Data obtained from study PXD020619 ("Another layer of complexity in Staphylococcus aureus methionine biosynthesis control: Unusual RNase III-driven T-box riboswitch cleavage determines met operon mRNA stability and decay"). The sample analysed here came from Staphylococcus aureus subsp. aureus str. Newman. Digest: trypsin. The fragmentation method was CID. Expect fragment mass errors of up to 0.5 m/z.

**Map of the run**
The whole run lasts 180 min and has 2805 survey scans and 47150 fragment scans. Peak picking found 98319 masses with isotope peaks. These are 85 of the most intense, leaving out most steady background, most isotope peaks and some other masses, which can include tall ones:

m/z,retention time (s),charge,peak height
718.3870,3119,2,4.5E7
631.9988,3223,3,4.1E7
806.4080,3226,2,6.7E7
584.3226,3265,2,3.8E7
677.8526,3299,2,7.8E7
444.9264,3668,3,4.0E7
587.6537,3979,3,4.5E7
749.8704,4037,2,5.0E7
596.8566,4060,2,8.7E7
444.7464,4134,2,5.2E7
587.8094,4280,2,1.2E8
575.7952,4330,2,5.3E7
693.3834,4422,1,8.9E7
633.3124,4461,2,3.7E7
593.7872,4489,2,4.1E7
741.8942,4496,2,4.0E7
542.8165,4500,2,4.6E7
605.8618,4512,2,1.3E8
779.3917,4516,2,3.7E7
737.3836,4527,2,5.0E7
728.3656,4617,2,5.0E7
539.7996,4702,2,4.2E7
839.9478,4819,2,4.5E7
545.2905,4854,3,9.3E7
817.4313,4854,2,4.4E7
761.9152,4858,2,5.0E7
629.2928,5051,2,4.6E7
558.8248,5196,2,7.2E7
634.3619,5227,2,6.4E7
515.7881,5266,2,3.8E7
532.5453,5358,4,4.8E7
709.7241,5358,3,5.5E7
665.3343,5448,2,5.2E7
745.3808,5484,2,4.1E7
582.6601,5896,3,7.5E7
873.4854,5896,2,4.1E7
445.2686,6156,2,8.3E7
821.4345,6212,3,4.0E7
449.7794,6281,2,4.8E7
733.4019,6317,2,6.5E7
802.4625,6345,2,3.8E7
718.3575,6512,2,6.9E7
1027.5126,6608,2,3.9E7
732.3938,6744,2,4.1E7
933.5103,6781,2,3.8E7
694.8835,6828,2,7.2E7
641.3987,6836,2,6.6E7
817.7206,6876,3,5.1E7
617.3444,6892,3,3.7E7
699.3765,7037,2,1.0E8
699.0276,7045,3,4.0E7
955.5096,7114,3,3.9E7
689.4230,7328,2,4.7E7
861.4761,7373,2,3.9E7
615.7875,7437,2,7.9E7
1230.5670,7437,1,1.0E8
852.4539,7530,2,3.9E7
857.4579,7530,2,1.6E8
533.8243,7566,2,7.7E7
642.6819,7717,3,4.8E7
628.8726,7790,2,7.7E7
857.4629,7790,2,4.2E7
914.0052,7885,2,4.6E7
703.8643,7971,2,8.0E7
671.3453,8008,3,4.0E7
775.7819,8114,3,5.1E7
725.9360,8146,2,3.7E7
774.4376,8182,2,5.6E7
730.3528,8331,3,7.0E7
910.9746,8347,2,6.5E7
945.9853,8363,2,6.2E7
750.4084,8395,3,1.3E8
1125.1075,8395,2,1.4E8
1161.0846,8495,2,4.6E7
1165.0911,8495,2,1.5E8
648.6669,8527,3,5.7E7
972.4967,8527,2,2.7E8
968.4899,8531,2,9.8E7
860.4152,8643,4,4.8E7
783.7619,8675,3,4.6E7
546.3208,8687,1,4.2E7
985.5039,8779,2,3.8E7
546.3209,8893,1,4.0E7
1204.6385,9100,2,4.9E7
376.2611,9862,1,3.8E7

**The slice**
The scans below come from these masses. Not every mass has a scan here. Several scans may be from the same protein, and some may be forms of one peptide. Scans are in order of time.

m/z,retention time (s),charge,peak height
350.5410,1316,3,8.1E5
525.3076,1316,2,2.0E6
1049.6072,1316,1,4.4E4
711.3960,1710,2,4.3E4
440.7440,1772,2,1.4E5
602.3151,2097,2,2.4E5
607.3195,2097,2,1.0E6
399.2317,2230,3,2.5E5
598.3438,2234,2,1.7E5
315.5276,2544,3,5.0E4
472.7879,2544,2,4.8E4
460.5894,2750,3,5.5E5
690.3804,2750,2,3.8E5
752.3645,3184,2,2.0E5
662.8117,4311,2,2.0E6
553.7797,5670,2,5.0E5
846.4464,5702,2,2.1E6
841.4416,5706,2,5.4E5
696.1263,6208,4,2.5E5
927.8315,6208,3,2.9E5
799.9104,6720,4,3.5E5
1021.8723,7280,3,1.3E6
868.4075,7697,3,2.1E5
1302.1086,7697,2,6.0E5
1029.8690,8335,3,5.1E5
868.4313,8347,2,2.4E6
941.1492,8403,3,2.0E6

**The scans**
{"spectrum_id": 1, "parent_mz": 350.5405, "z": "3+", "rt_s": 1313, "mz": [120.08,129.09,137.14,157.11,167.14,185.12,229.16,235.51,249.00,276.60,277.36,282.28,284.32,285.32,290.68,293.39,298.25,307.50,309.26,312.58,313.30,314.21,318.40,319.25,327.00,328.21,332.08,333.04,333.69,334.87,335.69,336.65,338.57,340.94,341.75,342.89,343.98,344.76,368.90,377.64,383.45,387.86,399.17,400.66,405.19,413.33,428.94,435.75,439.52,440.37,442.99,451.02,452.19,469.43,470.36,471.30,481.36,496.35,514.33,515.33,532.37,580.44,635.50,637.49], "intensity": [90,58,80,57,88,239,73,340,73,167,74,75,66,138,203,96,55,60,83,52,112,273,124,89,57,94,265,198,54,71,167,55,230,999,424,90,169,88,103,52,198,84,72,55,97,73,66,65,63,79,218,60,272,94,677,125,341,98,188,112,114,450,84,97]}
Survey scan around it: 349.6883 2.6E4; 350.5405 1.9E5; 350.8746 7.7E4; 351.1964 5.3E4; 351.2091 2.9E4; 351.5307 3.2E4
Sequence: K(+8.01)ISSGVGVER(+10.01)
Probability correct: 99%
Next best: -
Protein: Large ribosomal subunit protein bL19 (rplS, A6QGE1)
Assigned peaks: 185.12 -> y1; 314.21 -> y2; 413.33 -> y3; 470.36 -> y4; 285.32 -> y5^2+; 481.36 -> b5; 580.44 -> b6; 290.68 -> b6^2+; 637.49 -> b7; 368.90 -> b8^2+; 167.14 -> y1-18; 309.26 -> a3; 471.30 -> y4 M+1

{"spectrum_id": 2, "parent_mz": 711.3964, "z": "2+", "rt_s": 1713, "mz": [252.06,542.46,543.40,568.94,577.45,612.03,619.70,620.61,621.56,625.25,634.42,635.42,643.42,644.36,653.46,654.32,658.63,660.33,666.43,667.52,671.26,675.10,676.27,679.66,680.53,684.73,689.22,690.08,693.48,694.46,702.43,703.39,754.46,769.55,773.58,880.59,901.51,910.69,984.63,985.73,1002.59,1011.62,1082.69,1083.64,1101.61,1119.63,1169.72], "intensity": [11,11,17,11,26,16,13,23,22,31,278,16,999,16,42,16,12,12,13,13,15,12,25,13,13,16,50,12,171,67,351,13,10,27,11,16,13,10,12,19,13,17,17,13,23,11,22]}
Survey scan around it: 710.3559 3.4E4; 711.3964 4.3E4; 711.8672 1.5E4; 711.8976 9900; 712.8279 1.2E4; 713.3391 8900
Sequence: R(+10.01)GGGVSETFTVR(+10.01)K(+8.01)
Probability correct: 99%
Next best: -
Protein: Large ribosomal subunit protein bL19 (rplS, A6QGE1)
Assigned peaks: 769.55 -> y6; 653.46 -> b7; 1101.61 -> b11; 634.42 -> b12^2+; 702.43 -> parent-18^2+; 654.32 -> b7 M+1

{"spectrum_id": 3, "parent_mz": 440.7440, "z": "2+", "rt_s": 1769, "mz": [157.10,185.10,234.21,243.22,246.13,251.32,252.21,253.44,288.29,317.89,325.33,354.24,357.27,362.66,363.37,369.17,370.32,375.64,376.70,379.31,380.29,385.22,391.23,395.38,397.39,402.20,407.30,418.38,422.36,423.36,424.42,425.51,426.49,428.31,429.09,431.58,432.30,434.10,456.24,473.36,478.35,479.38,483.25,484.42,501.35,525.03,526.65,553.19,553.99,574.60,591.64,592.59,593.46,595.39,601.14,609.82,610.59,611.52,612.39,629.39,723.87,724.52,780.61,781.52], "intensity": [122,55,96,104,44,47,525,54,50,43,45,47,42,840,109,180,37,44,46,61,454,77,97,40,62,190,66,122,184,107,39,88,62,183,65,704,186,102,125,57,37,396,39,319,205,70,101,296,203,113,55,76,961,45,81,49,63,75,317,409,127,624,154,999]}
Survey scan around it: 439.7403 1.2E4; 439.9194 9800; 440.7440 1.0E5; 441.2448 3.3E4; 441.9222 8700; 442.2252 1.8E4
Sequence: VGMNVQPK(+8.01)
Probability correct: 99%
Next best: -
Protein: Aminopeptidase PepS (pepS, A0A0H3K9D2)
Assigned peaks: 252.21 -> y2; 380.29 -> y3; 479.38 -> y4; 593.46 -> y5; 724.52 -> y6; 362.66 -> y6^2+; 781.52 -> y7; 391.23 -> y7^2+; 157.10 -> b2; 288.29 -> b3; 402.20 -> b4; 501.35 -> b5; 629.39 -> b6; 234.21 -> y2-18; 385.22 -> b4-17; 483.25 -> b5-18; 612.39 -> b6-17; 473.36 -> a5; 431.58 -> parent-18^2+

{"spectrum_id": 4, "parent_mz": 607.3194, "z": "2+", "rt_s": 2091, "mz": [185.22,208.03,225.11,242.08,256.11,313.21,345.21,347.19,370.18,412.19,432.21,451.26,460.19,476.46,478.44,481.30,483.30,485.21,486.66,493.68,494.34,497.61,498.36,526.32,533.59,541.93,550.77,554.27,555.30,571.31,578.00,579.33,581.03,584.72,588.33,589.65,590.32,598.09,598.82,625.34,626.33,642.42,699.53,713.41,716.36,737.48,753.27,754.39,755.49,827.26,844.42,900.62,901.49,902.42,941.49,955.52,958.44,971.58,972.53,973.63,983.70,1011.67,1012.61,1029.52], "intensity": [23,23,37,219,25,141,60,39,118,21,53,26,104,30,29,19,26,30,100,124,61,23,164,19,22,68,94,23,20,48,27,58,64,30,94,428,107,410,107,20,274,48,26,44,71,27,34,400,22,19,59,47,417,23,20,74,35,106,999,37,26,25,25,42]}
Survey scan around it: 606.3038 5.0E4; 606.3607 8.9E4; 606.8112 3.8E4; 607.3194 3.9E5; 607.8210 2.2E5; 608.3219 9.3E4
Sequence: LQAFQQQNAR(+10.01)
Probability correct: 99%
Next best: -
Protein: Aminopeptidase PepS (pepS, A0A0H3K9D2)
Assigned peaks: 185.22 -> y1; 256.11 -> y2; 370.18 -> y3; 498.36 -> y4; 626.33 -> y5; 754.39 -> y6; 901.49 -> y7; 451.26 -> y7^2+; 972.53 -> y8; 486.66 -> y8^2+; 550.77 -> y9^2+; 242.08 -> b2; 313.21 -> b3; 460.19 -> b4; 588.33 -> b5; 716.36 -> b6; 844.42 -> b7; 958.44 -> b8; 1029.52 -> b9; 481.30 -> y4-17; 955.52 -> y8-17; 225.11 -> b2-17; 571.31 -> b5-17; 941.49 -> b8-17; 432.21 -> a4; 598.09 -> parent-18^2+; 755.49 -> y6 M+1; 902.42 -> y7 M+1; 973.63 -> y8 M+1

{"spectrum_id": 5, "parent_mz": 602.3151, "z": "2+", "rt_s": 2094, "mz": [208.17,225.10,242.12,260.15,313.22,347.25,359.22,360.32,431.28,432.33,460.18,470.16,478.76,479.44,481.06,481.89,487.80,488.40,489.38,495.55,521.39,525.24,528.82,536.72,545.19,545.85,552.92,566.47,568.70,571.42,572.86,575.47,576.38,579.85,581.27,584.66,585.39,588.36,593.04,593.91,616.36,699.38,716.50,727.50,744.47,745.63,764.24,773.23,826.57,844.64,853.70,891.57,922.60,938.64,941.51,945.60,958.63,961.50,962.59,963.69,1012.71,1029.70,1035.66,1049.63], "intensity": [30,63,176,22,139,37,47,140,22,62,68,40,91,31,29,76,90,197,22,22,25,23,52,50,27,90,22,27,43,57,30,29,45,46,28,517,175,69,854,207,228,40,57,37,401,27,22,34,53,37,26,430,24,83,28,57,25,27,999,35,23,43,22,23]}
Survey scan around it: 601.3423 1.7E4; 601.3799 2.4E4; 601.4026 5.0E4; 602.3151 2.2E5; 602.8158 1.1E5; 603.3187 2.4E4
Compared with scan 4, the neutral mass is about 10.01 Da lighter. Recurring here: that scan's b2, b3, b4, b5, b6, b7, b8 and b9. Moved by the same mass: that scan's y3 to 360.32, y4 to 488.40, y5 to 616.36, y6 to 744.47, y7 to 891.57.
Sequence: LQAFQQQNAR
Probability correct: 99%
Next best: -
Protein: Aminopeptidase PepS (pepS, A0A0H3K9D2)
Assigned peaks: 360.32 -> y3; 488.40 -> y4; 616.36 -> y5; 744.47 -> y6; 891.57 -> y7; 962.59 -> y8; 545.85 -> y9^2+; 242.12 -> b2; 313.22 -> b3; 460.18 -> b4; 588.36 -> b5; 716.50 -> b6; 844.64 -> b7; 958.63 -> b8; 1029.70 -> b9; 727.50 -> y6-17; 945.60 -> y8-17; 225.10 -> b2-17; 571.42 -> b5-17; 699.38 -> b6-17; 826.57 -> b7-18; 941.51 -> b8-17; 432.33 -> a4; 593.04 -> parent-18^2+; 489.38 -> y4 M+1; 745.63 -> y6 M+1; 963.69 -> y8 M+1

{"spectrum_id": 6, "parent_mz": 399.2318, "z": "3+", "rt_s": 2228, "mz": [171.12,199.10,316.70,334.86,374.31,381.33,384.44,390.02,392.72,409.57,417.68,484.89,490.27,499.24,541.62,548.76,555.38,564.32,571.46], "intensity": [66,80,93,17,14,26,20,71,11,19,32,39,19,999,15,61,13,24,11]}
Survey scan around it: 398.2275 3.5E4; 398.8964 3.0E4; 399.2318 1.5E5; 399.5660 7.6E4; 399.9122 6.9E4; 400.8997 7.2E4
Sequence: VVYSDPTLK(+8.01)R(+10.01)
Probability correct: 99%
Next best: -
Protein: Aminopeptidase PepS (pepS, A0A0H3K9D2)
Assigned peaks: 316.70 -> y5^2+; 417.68 -> y7^2+; 499.24 -> y8^2+; 548.76 -> y9^2+; 199.10 -> b2; 564.32 -> b5; 171.12 -> a2

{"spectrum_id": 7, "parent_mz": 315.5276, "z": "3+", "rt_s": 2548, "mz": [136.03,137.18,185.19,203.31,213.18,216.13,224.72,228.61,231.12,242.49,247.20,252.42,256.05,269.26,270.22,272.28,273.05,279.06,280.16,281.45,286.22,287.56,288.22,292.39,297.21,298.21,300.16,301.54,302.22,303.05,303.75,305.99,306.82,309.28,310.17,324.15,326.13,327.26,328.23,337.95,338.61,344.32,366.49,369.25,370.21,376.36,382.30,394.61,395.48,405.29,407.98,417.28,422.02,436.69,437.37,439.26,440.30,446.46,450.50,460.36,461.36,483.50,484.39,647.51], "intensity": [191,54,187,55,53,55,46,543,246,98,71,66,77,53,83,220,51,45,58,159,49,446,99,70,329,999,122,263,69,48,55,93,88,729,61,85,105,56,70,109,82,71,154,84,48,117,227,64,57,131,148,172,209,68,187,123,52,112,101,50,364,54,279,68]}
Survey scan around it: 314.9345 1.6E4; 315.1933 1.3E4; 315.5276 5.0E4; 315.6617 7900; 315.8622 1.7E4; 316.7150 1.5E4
Sequence: AK(+8.01)LYYLR(+10.01)
Probability correct: 95%
Next best: -
Protein: Large ribosomal subunit protein bL19 (rplS, A6QGE1)
Assigned peaks: 185.19 -> y1; 298.21 -> y2; 461.36 -> y3; 369.25 -> y5^2+; 437.37 -> y6^2+; 484.39 -> b4; 647.51 -> b5; 324.15 -> b5^2+; 136.03 -> imm(Y)

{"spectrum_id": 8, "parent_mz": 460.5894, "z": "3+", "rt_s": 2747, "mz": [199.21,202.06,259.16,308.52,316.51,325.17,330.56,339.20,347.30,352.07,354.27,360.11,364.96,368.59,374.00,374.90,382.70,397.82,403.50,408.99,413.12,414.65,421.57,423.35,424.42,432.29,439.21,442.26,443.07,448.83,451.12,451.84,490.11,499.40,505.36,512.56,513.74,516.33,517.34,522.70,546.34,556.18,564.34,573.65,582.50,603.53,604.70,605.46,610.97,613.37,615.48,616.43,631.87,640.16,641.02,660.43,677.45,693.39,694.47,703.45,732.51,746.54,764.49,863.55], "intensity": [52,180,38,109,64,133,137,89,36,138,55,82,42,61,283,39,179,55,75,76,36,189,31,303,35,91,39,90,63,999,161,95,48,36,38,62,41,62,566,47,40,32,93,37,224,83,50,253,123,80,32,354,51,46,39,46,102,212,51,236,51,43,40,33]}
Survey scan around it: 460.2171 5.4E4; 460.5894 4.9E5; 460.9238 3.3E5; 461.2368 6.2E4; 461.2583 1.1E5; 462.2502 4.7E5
Sequence: QHIANLSVYAQK(+8.01)
Probability correct: 99%
Next best: -
Protein: Aminopeptidase PepS (pepS, A0A0H3K9D2)
Assigned peaks: 354.27 -> y3; 517.34 -> y4; 616.43 -> y5; 703.45 -> y6; 352.07 -> y6^2+; 408.99 -> y7^2+; 564.34 -> b5; 677.45 -> b6; 339.20 -> b6^2+; 764.49 -> b7; 382.70 -> b7^2+; 863.55 -> b8; 613.37 -> b11^2+; 546.34 -> b5-18; 660.43 -> b6-17; 374.00 -> b7-18^2+; 423.35 -> b8-18^2+; 432.29 -> b8^2+ or b4-18

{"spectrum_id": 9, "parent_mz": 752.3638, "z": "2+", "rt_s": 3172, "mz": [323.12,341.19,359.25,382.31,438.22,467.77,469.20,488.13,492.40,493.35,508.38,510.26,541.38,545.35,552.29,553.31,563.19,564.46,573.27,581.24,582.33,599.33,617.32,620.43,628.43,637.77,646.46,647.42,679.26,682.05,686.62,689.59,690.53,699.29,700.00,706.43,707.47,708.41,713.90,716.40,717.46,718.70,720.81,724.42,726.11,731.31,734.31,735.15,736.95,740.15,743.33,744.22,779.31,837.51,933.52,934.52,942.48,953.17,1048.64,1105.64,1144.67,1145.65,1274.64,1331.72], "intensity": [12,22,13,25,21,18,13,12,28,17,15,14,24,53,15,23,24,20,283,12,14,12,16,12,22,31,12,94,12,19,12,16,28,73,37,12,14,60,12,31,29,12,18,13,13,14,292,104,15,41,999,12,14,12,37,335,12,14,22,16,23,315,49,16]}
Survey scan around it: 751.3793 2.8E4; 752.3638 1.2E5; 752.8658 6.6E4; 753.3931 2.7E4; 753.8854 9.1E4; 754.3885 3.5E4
Sequence: QTEPNPEYYGVAK(+8.01)
Probability correct: 99%
Next best: -
Protein: Lipoteichoic acid synthase (ltaS, Q99VQ4)
Assigned peaks: 382.31 -> y4; 545.35 -> y5; 708.41 -> y6; 934.52 -> y8; 1048.64 -> y9; 1145.65 -> y10; 573.27 -> y10^2+; 1274.64 -> y11; 637.77 -> y11^2+; 341.19 -> b3-18; 438.22 -> b4-18; 553.31 -> b5-17; 743.33 -> parent-18^2+

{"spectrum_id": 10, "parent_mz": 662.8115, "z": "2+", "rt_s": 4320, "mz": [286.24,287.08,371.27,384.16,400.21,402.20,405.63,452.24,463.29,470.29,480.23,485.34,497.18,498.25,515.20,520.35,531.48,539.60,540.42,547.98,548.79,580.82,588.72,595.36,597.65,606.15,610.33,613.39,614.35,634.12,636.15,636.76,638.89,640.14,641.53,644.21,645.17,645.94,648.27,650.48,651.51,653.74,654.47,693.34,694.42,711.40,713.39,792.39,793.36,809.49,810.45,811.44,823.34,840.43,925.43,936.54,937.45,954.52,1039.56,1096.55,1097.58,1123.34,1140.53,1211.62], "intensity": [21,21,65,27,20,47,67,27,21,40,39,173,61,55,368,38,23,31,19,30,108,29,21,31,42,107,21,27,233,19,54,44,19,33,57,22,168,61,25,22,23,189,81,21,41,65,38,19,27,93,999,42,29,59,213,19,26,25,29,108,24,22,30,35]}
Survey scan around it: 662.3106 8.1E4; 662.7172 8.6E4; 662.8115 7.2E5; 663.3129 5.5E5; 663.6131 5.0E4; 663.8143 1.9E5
Sequence: IDGNDPVENWR(+10.01)
Probability correct: 99%
Next best: -
Protein: Aminopeptidase PepS (pepS, A0A0H3K9D2)
Assigned peaks: 371.27 -> y2; 485.34 -> y3; 614.35 -> y4; 713.39 -> y5; 810.45 -> y6; 925.43 -> y7; 463.29 -> y7^2+; 1039.56 -> y8; 520.35 -> y8^2+; 1096.55 -> y9; 548.79 -> y9^2+; 1211.62 -> y10; 606.15 -> y10^2+; 286.24 -> b3; 400.21 -> b4; 515.20 -> b5; 711.40 -> b7; 840.43 -> b8; 954.52 -> b9; 1140.53 -> b10; 792.39 -> y6-18; 793.36 -> y6-17; 497.18 -> b5-18; 595.36 -> b6-17; 693.34 -> b7-18; 694.42 -> b7-17; 823.34 -> b8-17; 936.54 -> b9-18; 937.45 -> b9-17; 653.74 -> parent-18^2+; 811.44 -> y6 M+1; 1097.58 -> y9 M+1

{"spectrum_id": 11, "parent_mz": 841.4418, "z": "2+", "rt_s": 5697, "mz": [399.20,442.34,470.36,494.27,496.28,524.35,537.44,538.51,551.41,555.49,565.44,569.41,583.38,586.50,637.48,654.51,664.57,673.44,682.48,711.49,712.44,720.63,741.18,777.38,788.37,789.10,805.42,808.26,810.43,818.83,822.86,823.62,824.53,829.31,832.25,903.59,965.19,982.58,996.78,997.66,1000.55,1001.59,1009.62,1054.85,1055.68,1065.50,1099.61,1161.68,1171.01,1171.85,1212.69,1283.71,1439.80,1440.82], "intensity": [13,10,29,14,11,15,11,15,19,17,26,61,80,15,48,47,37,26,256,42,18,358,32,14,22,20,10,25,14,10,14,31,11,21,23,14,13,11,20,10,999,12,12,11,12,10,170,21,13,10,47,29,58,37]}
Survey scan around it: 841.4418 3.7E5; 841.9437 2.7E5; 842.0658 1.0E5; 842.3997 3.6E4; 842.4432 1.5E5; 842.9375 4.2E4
Sequence: LGEVALVPDDSPISNR
Probability correct: 98%
Next best: -
Protein: Aminopeptidase PepS (pepS, A0A0H3K9D2)
Assigned peaks: 673.44 -> y6; 788.37 -> y7; 1000.55 -> y9; 1099.61 -> y10; 1212.69 -> y11; 1283.71 -> y12; 470.36 -> b5; 583.38 -> b6; 682.48 -> b7; 1009.62 -> b10; 569.41 -> y5-17; 565.44 -> b6-18; 664.57 -> b7-18; 654.51 -> a7; 1001.59 -> y9 M+1

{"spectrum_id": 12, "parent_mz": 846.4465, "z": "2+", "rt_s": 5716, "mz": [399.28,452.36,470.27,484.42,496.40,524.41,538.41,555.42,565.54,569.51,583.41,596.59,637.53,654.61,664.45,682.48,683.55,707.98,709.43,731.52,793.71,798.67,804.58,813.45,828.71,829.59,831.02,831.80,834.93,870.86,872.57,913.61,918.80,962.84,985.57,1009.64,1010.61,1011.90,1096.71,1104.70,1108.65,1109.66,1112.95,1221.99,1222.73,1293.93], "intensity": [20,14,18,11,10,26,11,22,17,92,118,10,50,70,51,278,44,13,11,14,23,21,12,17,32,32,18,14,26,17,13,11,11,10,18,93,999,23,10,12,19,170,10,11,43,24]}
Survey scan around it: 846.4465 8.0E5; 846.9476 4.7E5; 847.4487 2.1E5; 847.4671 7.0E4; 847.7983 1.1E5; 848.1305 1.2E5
Compared with scan 11, this peptide measures about 10.01 Da heavier. Recurring here: scan 11's b6, b7 and b10. Shifted by that mass: that scan's y7 to 798.67, y9 to 1010.61, y10 to 1109.66, y11 to 1222.73, y12 to 1293.93.
Sequence: LGEVALVPDDSPISNR(+10.01)
Probability correct: 99%
Next best: -
Protein: Aminopeptidase PepS (pepS, A0A0H3K9D2)
Assigned peaks: 798.67 -> y7; 1010.61 -> y9; 1109.66 -> y10; 1222.73 -> y11; 1293.93 -> y12; 399.28 -> b4; 583.41 -> b6; 682.48 -> b7; 1009.64 -> b10; 664.45 -> b7-18; 654.61 -> a7

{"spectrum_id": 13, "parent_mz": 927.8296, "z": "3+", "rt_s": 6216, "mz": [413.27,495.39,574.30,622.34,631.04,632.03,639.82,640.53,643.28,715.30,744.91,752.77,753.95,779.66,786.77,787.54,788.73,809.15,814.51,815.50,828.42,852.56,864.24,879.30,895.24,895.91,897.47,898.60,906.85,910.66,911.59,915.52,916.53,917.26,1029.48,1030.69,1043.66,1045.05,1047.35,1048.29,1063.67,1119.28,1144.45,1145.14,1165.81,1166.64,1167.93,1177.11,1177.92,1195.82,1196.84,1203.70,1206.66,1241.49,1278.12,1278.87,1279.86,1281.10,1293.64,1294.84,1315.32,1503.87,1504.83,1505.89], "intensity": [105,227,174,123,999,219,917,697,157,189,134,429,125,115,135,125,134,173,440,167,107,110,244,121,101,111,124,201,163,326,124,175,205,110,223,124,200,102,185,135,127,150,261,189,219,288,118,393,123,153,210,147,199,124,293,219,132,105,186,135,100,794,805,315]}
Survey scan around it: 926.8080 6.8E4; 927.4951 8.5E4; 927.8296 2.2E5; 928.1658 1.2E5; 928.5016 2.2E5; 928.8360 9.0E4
Sequence: NR(+10.01)VDGYVTNK(+8.01)LPLSYNGTIIDQFK(+8.01)
Probability correct: 99%
Next best: -
Protein: Aminopeptidase PepS (pepS, A0A0H3K9D2)
Assigned peaks: 1043.66 -> y9; 1206.66 -> y10; 1293.64 -> y11; 1503.87 -> y13; 752.77 -> y13^2+; 809.15 -> y14^2+; 1144.45 -> y20^2+; 495.39 -> b4; 715.30 -> b6; 814.51 -> b7; 915.52 -> b8; 1029.48 -> b9; 1165.81 -> b10; 1278.87 -> b11; 639.82 -> b11^2+; 744.91 -> b13^2+; 788.73 -> b14^2+; 1119.28 -> b20^2+; 1177.11 -> b21^2+; 413.27 -> y3-17; 897.47 -> b8-18; 779.66 -> b14-18^2+; 1167.93 -> b21-18^2+; 815.50 -> b7 M+1; 1279.86 -> b11 M+1; 1294.84 -> y11 M+1; 1504.83 -> y13 M+1

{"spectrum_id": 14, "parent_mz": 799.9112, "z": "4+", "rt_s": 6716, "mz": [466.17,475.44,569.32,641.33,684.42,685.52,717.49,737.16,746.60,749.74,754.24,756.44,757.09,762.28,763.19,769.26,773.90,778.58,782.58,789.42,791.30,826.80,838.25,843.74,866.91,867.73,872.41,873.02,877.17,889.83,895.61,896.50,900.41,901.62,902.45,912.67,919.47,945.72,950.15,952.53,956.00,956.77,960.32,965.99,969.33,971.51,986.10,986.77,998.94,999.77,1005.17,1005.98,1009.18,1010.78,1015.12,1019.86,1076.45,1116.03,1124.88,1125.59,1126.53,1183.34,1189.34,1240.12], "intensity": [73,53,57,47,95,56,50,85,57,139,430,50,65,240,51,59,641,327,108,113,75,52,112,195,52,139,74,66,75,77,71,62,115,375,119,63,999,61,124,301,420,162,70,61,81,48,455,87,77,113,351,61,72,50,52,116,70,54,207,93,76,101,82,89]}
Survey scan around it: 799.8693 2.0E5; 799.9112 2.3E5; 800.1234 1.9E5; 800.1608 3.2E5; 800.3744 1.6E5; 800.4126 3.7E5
Sequence: SPFYSHLITLTNHYPFTLDEK(+8.01)DATIEK(+8.01)
Probability correct: 99%
Next best: -
Protein: Lipoteichoic acid synthase (ltaS, Q99VQ4)
Assigned peaks: 569.32 -> y5; 684.42 -> y6; 762.28 -> y13^2+; 843.74 -> y14^2+; 969.33 -> y16^2+; 1019.86 -> y17^2+; 1183.34 -> y20^2+; 789.42 -> y20^3+; 1240.12 -> y21^2+; 901.62 -> y23^3+; 956.00 -> y24^3+; 1005.17 -> y25^3+; 756.44 -> b13^2+; 838.25 -> b14^2+; 1124.88 -> b19^2+; 1189.34 -> b20^2+

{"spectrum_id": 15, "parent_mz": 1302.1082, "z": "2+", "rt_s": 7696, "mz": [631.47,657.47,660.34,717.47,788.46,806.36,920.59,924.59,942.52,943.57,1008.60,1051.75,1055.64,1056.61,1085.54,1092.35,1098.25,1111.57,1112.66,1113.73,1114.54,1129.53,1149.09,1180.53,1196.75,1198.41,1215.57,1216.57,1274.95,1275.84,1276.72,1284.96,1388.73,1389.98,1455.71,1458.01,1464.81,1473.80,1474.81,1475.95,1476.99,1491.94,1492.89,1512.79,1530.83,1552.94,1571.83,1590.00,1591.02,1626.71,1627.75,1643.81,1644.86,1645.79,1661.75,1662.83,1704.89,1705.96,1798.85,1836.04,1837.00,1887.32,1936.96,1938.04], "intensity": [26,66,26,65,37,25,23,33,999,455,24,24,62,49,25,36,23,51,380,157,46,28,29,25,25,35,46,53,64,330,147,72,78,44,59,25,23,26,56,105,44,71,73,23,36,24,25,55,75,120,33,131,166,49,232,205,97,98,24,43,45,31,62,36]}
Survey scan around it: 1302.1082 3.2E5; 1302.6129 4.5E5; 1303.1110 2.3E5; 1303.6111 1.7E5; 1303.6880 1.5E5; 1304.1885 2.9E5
Sequence: TSDSEFTMDNSLYGLPQGSAFSLK(+8.01)
Probability correct: 99%
Next best: -
Protein: Lipoteichoic acid synthase (ltaS, Q99VQ4)
Assigned peaks: 660.34 -> y6; 717.47 -> y7; 942.52 -> y9; 1055.64 -> y10; 1112.66 -> y11; 1275.84 -> y12; 1388.73 -> y13; 1475.95 -> y14; 1590.00 -> y15; 1704.89 -> y16; 1836.04 -> y17; 1936.96 -> y18; 1215.57 -> b11; 1661.75 -> b15; 924.59 -> y9-18; 1571.83 -> y15-18; 1111.57 -> b10-17; 1198.41 -> b11-17; 1643.81 -> b15-18; 1644.86 -> b15-17; 943.57 -> y9 M+1; 1056.61 -> y10 M+1; 1113.73 -> y11 M+1; 1276.72 -> y12 M+1; 1476.99 -> y14 M+1; 1645.79 -> b15-17 M+1; 1662.83 -> b15 M+1; 1705.96 -> y16 M+1; 1837.00 -> y17 M+1; 1938.04 -> y18 M+1

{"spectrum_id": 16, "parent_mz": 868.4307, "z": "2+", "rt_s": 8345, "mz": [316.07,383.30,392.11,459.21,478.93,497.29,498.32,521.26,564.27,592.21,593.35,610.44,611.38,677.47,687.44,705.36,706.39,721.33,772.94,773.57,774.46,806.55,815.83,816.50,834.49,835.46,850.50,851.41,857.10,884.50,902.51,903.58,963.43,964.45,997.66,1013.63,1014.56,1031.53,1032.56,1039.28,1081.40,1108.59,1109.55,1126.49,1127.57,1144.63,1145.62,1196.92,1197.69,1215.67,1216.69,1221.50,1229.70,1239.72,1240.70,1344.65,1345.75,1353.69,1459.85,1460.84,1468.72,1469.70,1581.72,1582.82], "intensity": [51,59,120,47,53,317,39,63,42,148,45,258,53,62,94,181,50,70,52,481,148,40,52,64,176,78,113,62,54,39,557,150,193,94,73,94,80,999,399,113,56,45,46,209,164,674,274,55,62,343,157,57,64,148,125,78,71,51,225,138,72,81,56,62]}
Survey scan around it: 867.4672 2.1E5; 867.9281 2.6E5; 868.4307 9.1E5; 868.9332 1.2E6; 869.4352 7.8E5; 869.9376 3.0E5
Sequence: YLDEALEEYINDLK(+8.01)
Probability correct: 99%
Next best: -
Protein: Lipoteichoic acid synthase (ltaS, Q99VQ4)
Assigned peaks: 383.30 -> y3; 497.29 -> y4; 610.44 -> y5; 773.57 -> y6; 902.51 -> y7; 1031.53 -> y8; 1144.63 -> y9; 1215.67 -> y10; 1344.65 -> y11; 1459.85 -> y12; 392.11 -> b3; 521.26 -> b4; 592.21 -> b5; 705.36 -> b6; 834.49 -> b7; 963.43 -> b8; 1126.49 -> b9; 1239.72 -> b10; 1353.69 -> b11; 1468.72 -> b12; 1581.72 -> b13; 884.50 -> y7-18; 1013.63 -> y8-18; 1197.69 -> y10-18; 687.44 -> b6-18; 816.50 -> b7-18; 1108.59 -> b9-18; 1109.55 -> b9-17; 1221.50 -> b10-18; 564.27 -> a5; 677.47 -> a6; 498.32 -> y4 M+1; 611.38 -> y5 M+1; 706.39 -> b6 M+1; 774.46 -> y6 M+1; 835.46 -> b7 M+1; 903.58 -> y7 M+1; 964.45 -> b8 M+1; 1032.56 -> y8 M+1; 1145.62 -> y9 M+1; 1216.69 -> y10 M+1; 1240.70 -> b10 M+1; 1345.75 -> y11 M+1; 1460.84 -> y12 M+1; 1469.70 -> b12 M+1; 1582.82 -> b13 M+1

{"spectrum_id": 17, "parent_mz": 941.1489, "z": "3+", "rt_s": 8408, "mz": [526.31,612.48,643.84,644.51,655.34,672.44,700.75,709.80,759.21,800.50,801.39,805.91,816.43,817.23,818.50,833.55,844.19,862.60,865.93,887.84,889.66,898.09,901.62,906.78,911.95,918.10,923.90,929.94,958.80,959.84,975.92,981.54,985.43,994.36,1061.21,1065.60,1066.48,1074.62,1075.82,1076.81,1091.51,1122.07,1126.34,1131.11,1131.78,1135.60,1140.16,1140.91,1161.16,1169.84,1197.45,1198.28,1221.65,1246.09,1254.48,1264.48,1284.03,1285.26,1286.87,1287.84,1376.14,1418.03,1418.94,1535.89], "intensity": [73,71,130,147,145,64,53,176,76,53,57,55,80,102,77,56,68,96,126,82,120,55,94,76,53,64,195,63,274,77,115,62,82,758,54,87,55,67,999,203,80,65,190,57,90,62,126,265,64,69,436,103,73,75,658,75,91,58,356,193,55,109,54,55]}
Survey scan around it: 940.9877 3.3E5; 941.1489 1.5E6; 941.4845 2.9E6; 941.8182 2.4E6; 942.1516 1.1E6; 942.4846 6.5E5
Sequence: SGGINNEYAGQVDVMPTILHLAGIDTK(+8.01)
Probability correct: 99%
Next best: -
Protein: Lipoteichoic acid synthase (ltaS, Q99VQ4)
Assigned peaks: 612.48 -> y6; 862.60 -> y8; 975.92 -> y9; 1286.87 -> y12; 1418.03 -> y13; 709.80 -> y13^2+; 759.21 -> y14^2+; 865.93 -> y16^2+; 958.80 -> y18^2+; 994.36 -> y19^2+; 1075.82 -> y20^2+; 1140.16 -> y21^2+; 1197.45 -> y22^2+; 1254.48 -> y23^2+; 672.44 -> b7; 1091.51 -> b11; 1535.89 -> b15; 923.90 -> b18^2+; 1169.84 -> b23^2+; 1284.03 -> b25^2+; 526.31 -> b6-17; 655.34 -> b7-17; 818.50 -> b8-17; 1074.62 -> b11-17; 1287.84 -> y12 M+1; 1418.94 -> y13 M+1

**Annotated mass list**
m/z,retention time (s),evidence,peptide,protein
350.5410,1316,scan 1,K(+8.01)ISSGVGVER(+10.01),rplS
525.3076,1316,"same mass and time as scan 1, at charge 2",K(+8.01)ISSGVGVER(+10.01),rplS
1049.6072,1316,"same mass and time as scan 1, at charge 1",K(+8.01)ISSGVGVER(+10.01),rplS
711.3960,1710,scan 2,R(+10.01)GGGVSETFTVR(+10.01)K(+8.01),rplS
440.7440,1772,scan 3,VGMNVQPK(+8.01),pepS
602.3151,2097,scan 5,LQAFQQQNAR,pepS
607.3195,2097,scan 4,LQAFQQQNAR(+10.01),pepS
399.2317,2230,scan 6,VVYSDPTLK(+8.01)R(+10.01),pepS
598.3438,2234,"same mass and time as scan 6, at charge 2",VVYSDPTLK(+8.01)R(+10.01),pepS
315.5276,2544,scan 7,AK(+8.01)LYYLR(+10.01),rplS
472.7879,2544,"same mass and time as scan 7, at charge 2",AK(+8.01)LYYLR(+10.01),rplS
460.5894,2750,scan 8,QHIANLSVYAQK(+8.01),pepS
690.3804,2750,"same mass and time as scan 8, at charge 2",QHIANLSVYAQK(+8.01),pepS
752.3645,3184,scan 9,QTEPNPEYYGVAK(+8.01),ltaS
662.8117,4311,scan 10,IDGNDPVENWR(+10.01),pepS
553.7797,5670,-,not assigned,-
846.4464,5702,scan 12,LGEVALVPDDSPISNR(+10.01),pepS
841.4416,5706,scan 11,LGEVALVPDDSPISNR,pepS
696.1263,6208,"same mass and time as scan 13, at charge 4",NR(+10.01)VDGYVTNK(+8.01)LPLSYNGTIIDQFK(+8.01),pepS
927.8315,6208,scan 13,NR(+10.01)VDGYVTNK(+8.01)LPLSYNGTIIDQFK(+8.01),pepS
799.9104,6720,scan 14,SPFYSHLITLTNHYPFTLDEK(+8.01)DATIEK(+8.01),ltaS
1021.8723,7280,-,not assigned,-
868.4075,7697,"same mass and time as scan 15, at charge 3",TSDSEFTMDNSLYGLPQGSAFSLK(+8.01),ltaS
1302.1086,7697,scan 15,TSDSEFTMDNSLYGLPQGSAFSLK(+8.01),ltaS
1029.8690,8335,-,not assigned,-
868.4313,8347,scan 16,YLDEALEEYINDLK(+8.01),ltaS
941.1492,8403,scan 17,SGGINNEYAGQVDVMPTILHLAGIDTK(+8.01),ltaS

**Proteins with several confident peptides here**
- Scans 1, 2 and 7: 3 peptides of Large ribosomal subunit protein bL19 (rplS, A6QGE1). These scans cover residues 53-74 and 97-103 of its 116 residues.
- Scans 3, 4, 5, 6, 8, 10, 11, 12 and 13: 7 peptides of Aminopeptidase PepS (pepS, A0A0H3K9D2). These scans cover residues 21-28, 60-69, 122-131, 184-206, 264-287 and 320-335 of its 418 residues.
- Scans 9, 14, 15, 16 and 17: 5 peptides of Lipoteichoic acid synthase (ltaS, Q99VQ4). These scans cover residues 233-245, 300-323, 404-430, 447-460 and 516-542 of its 646 residues.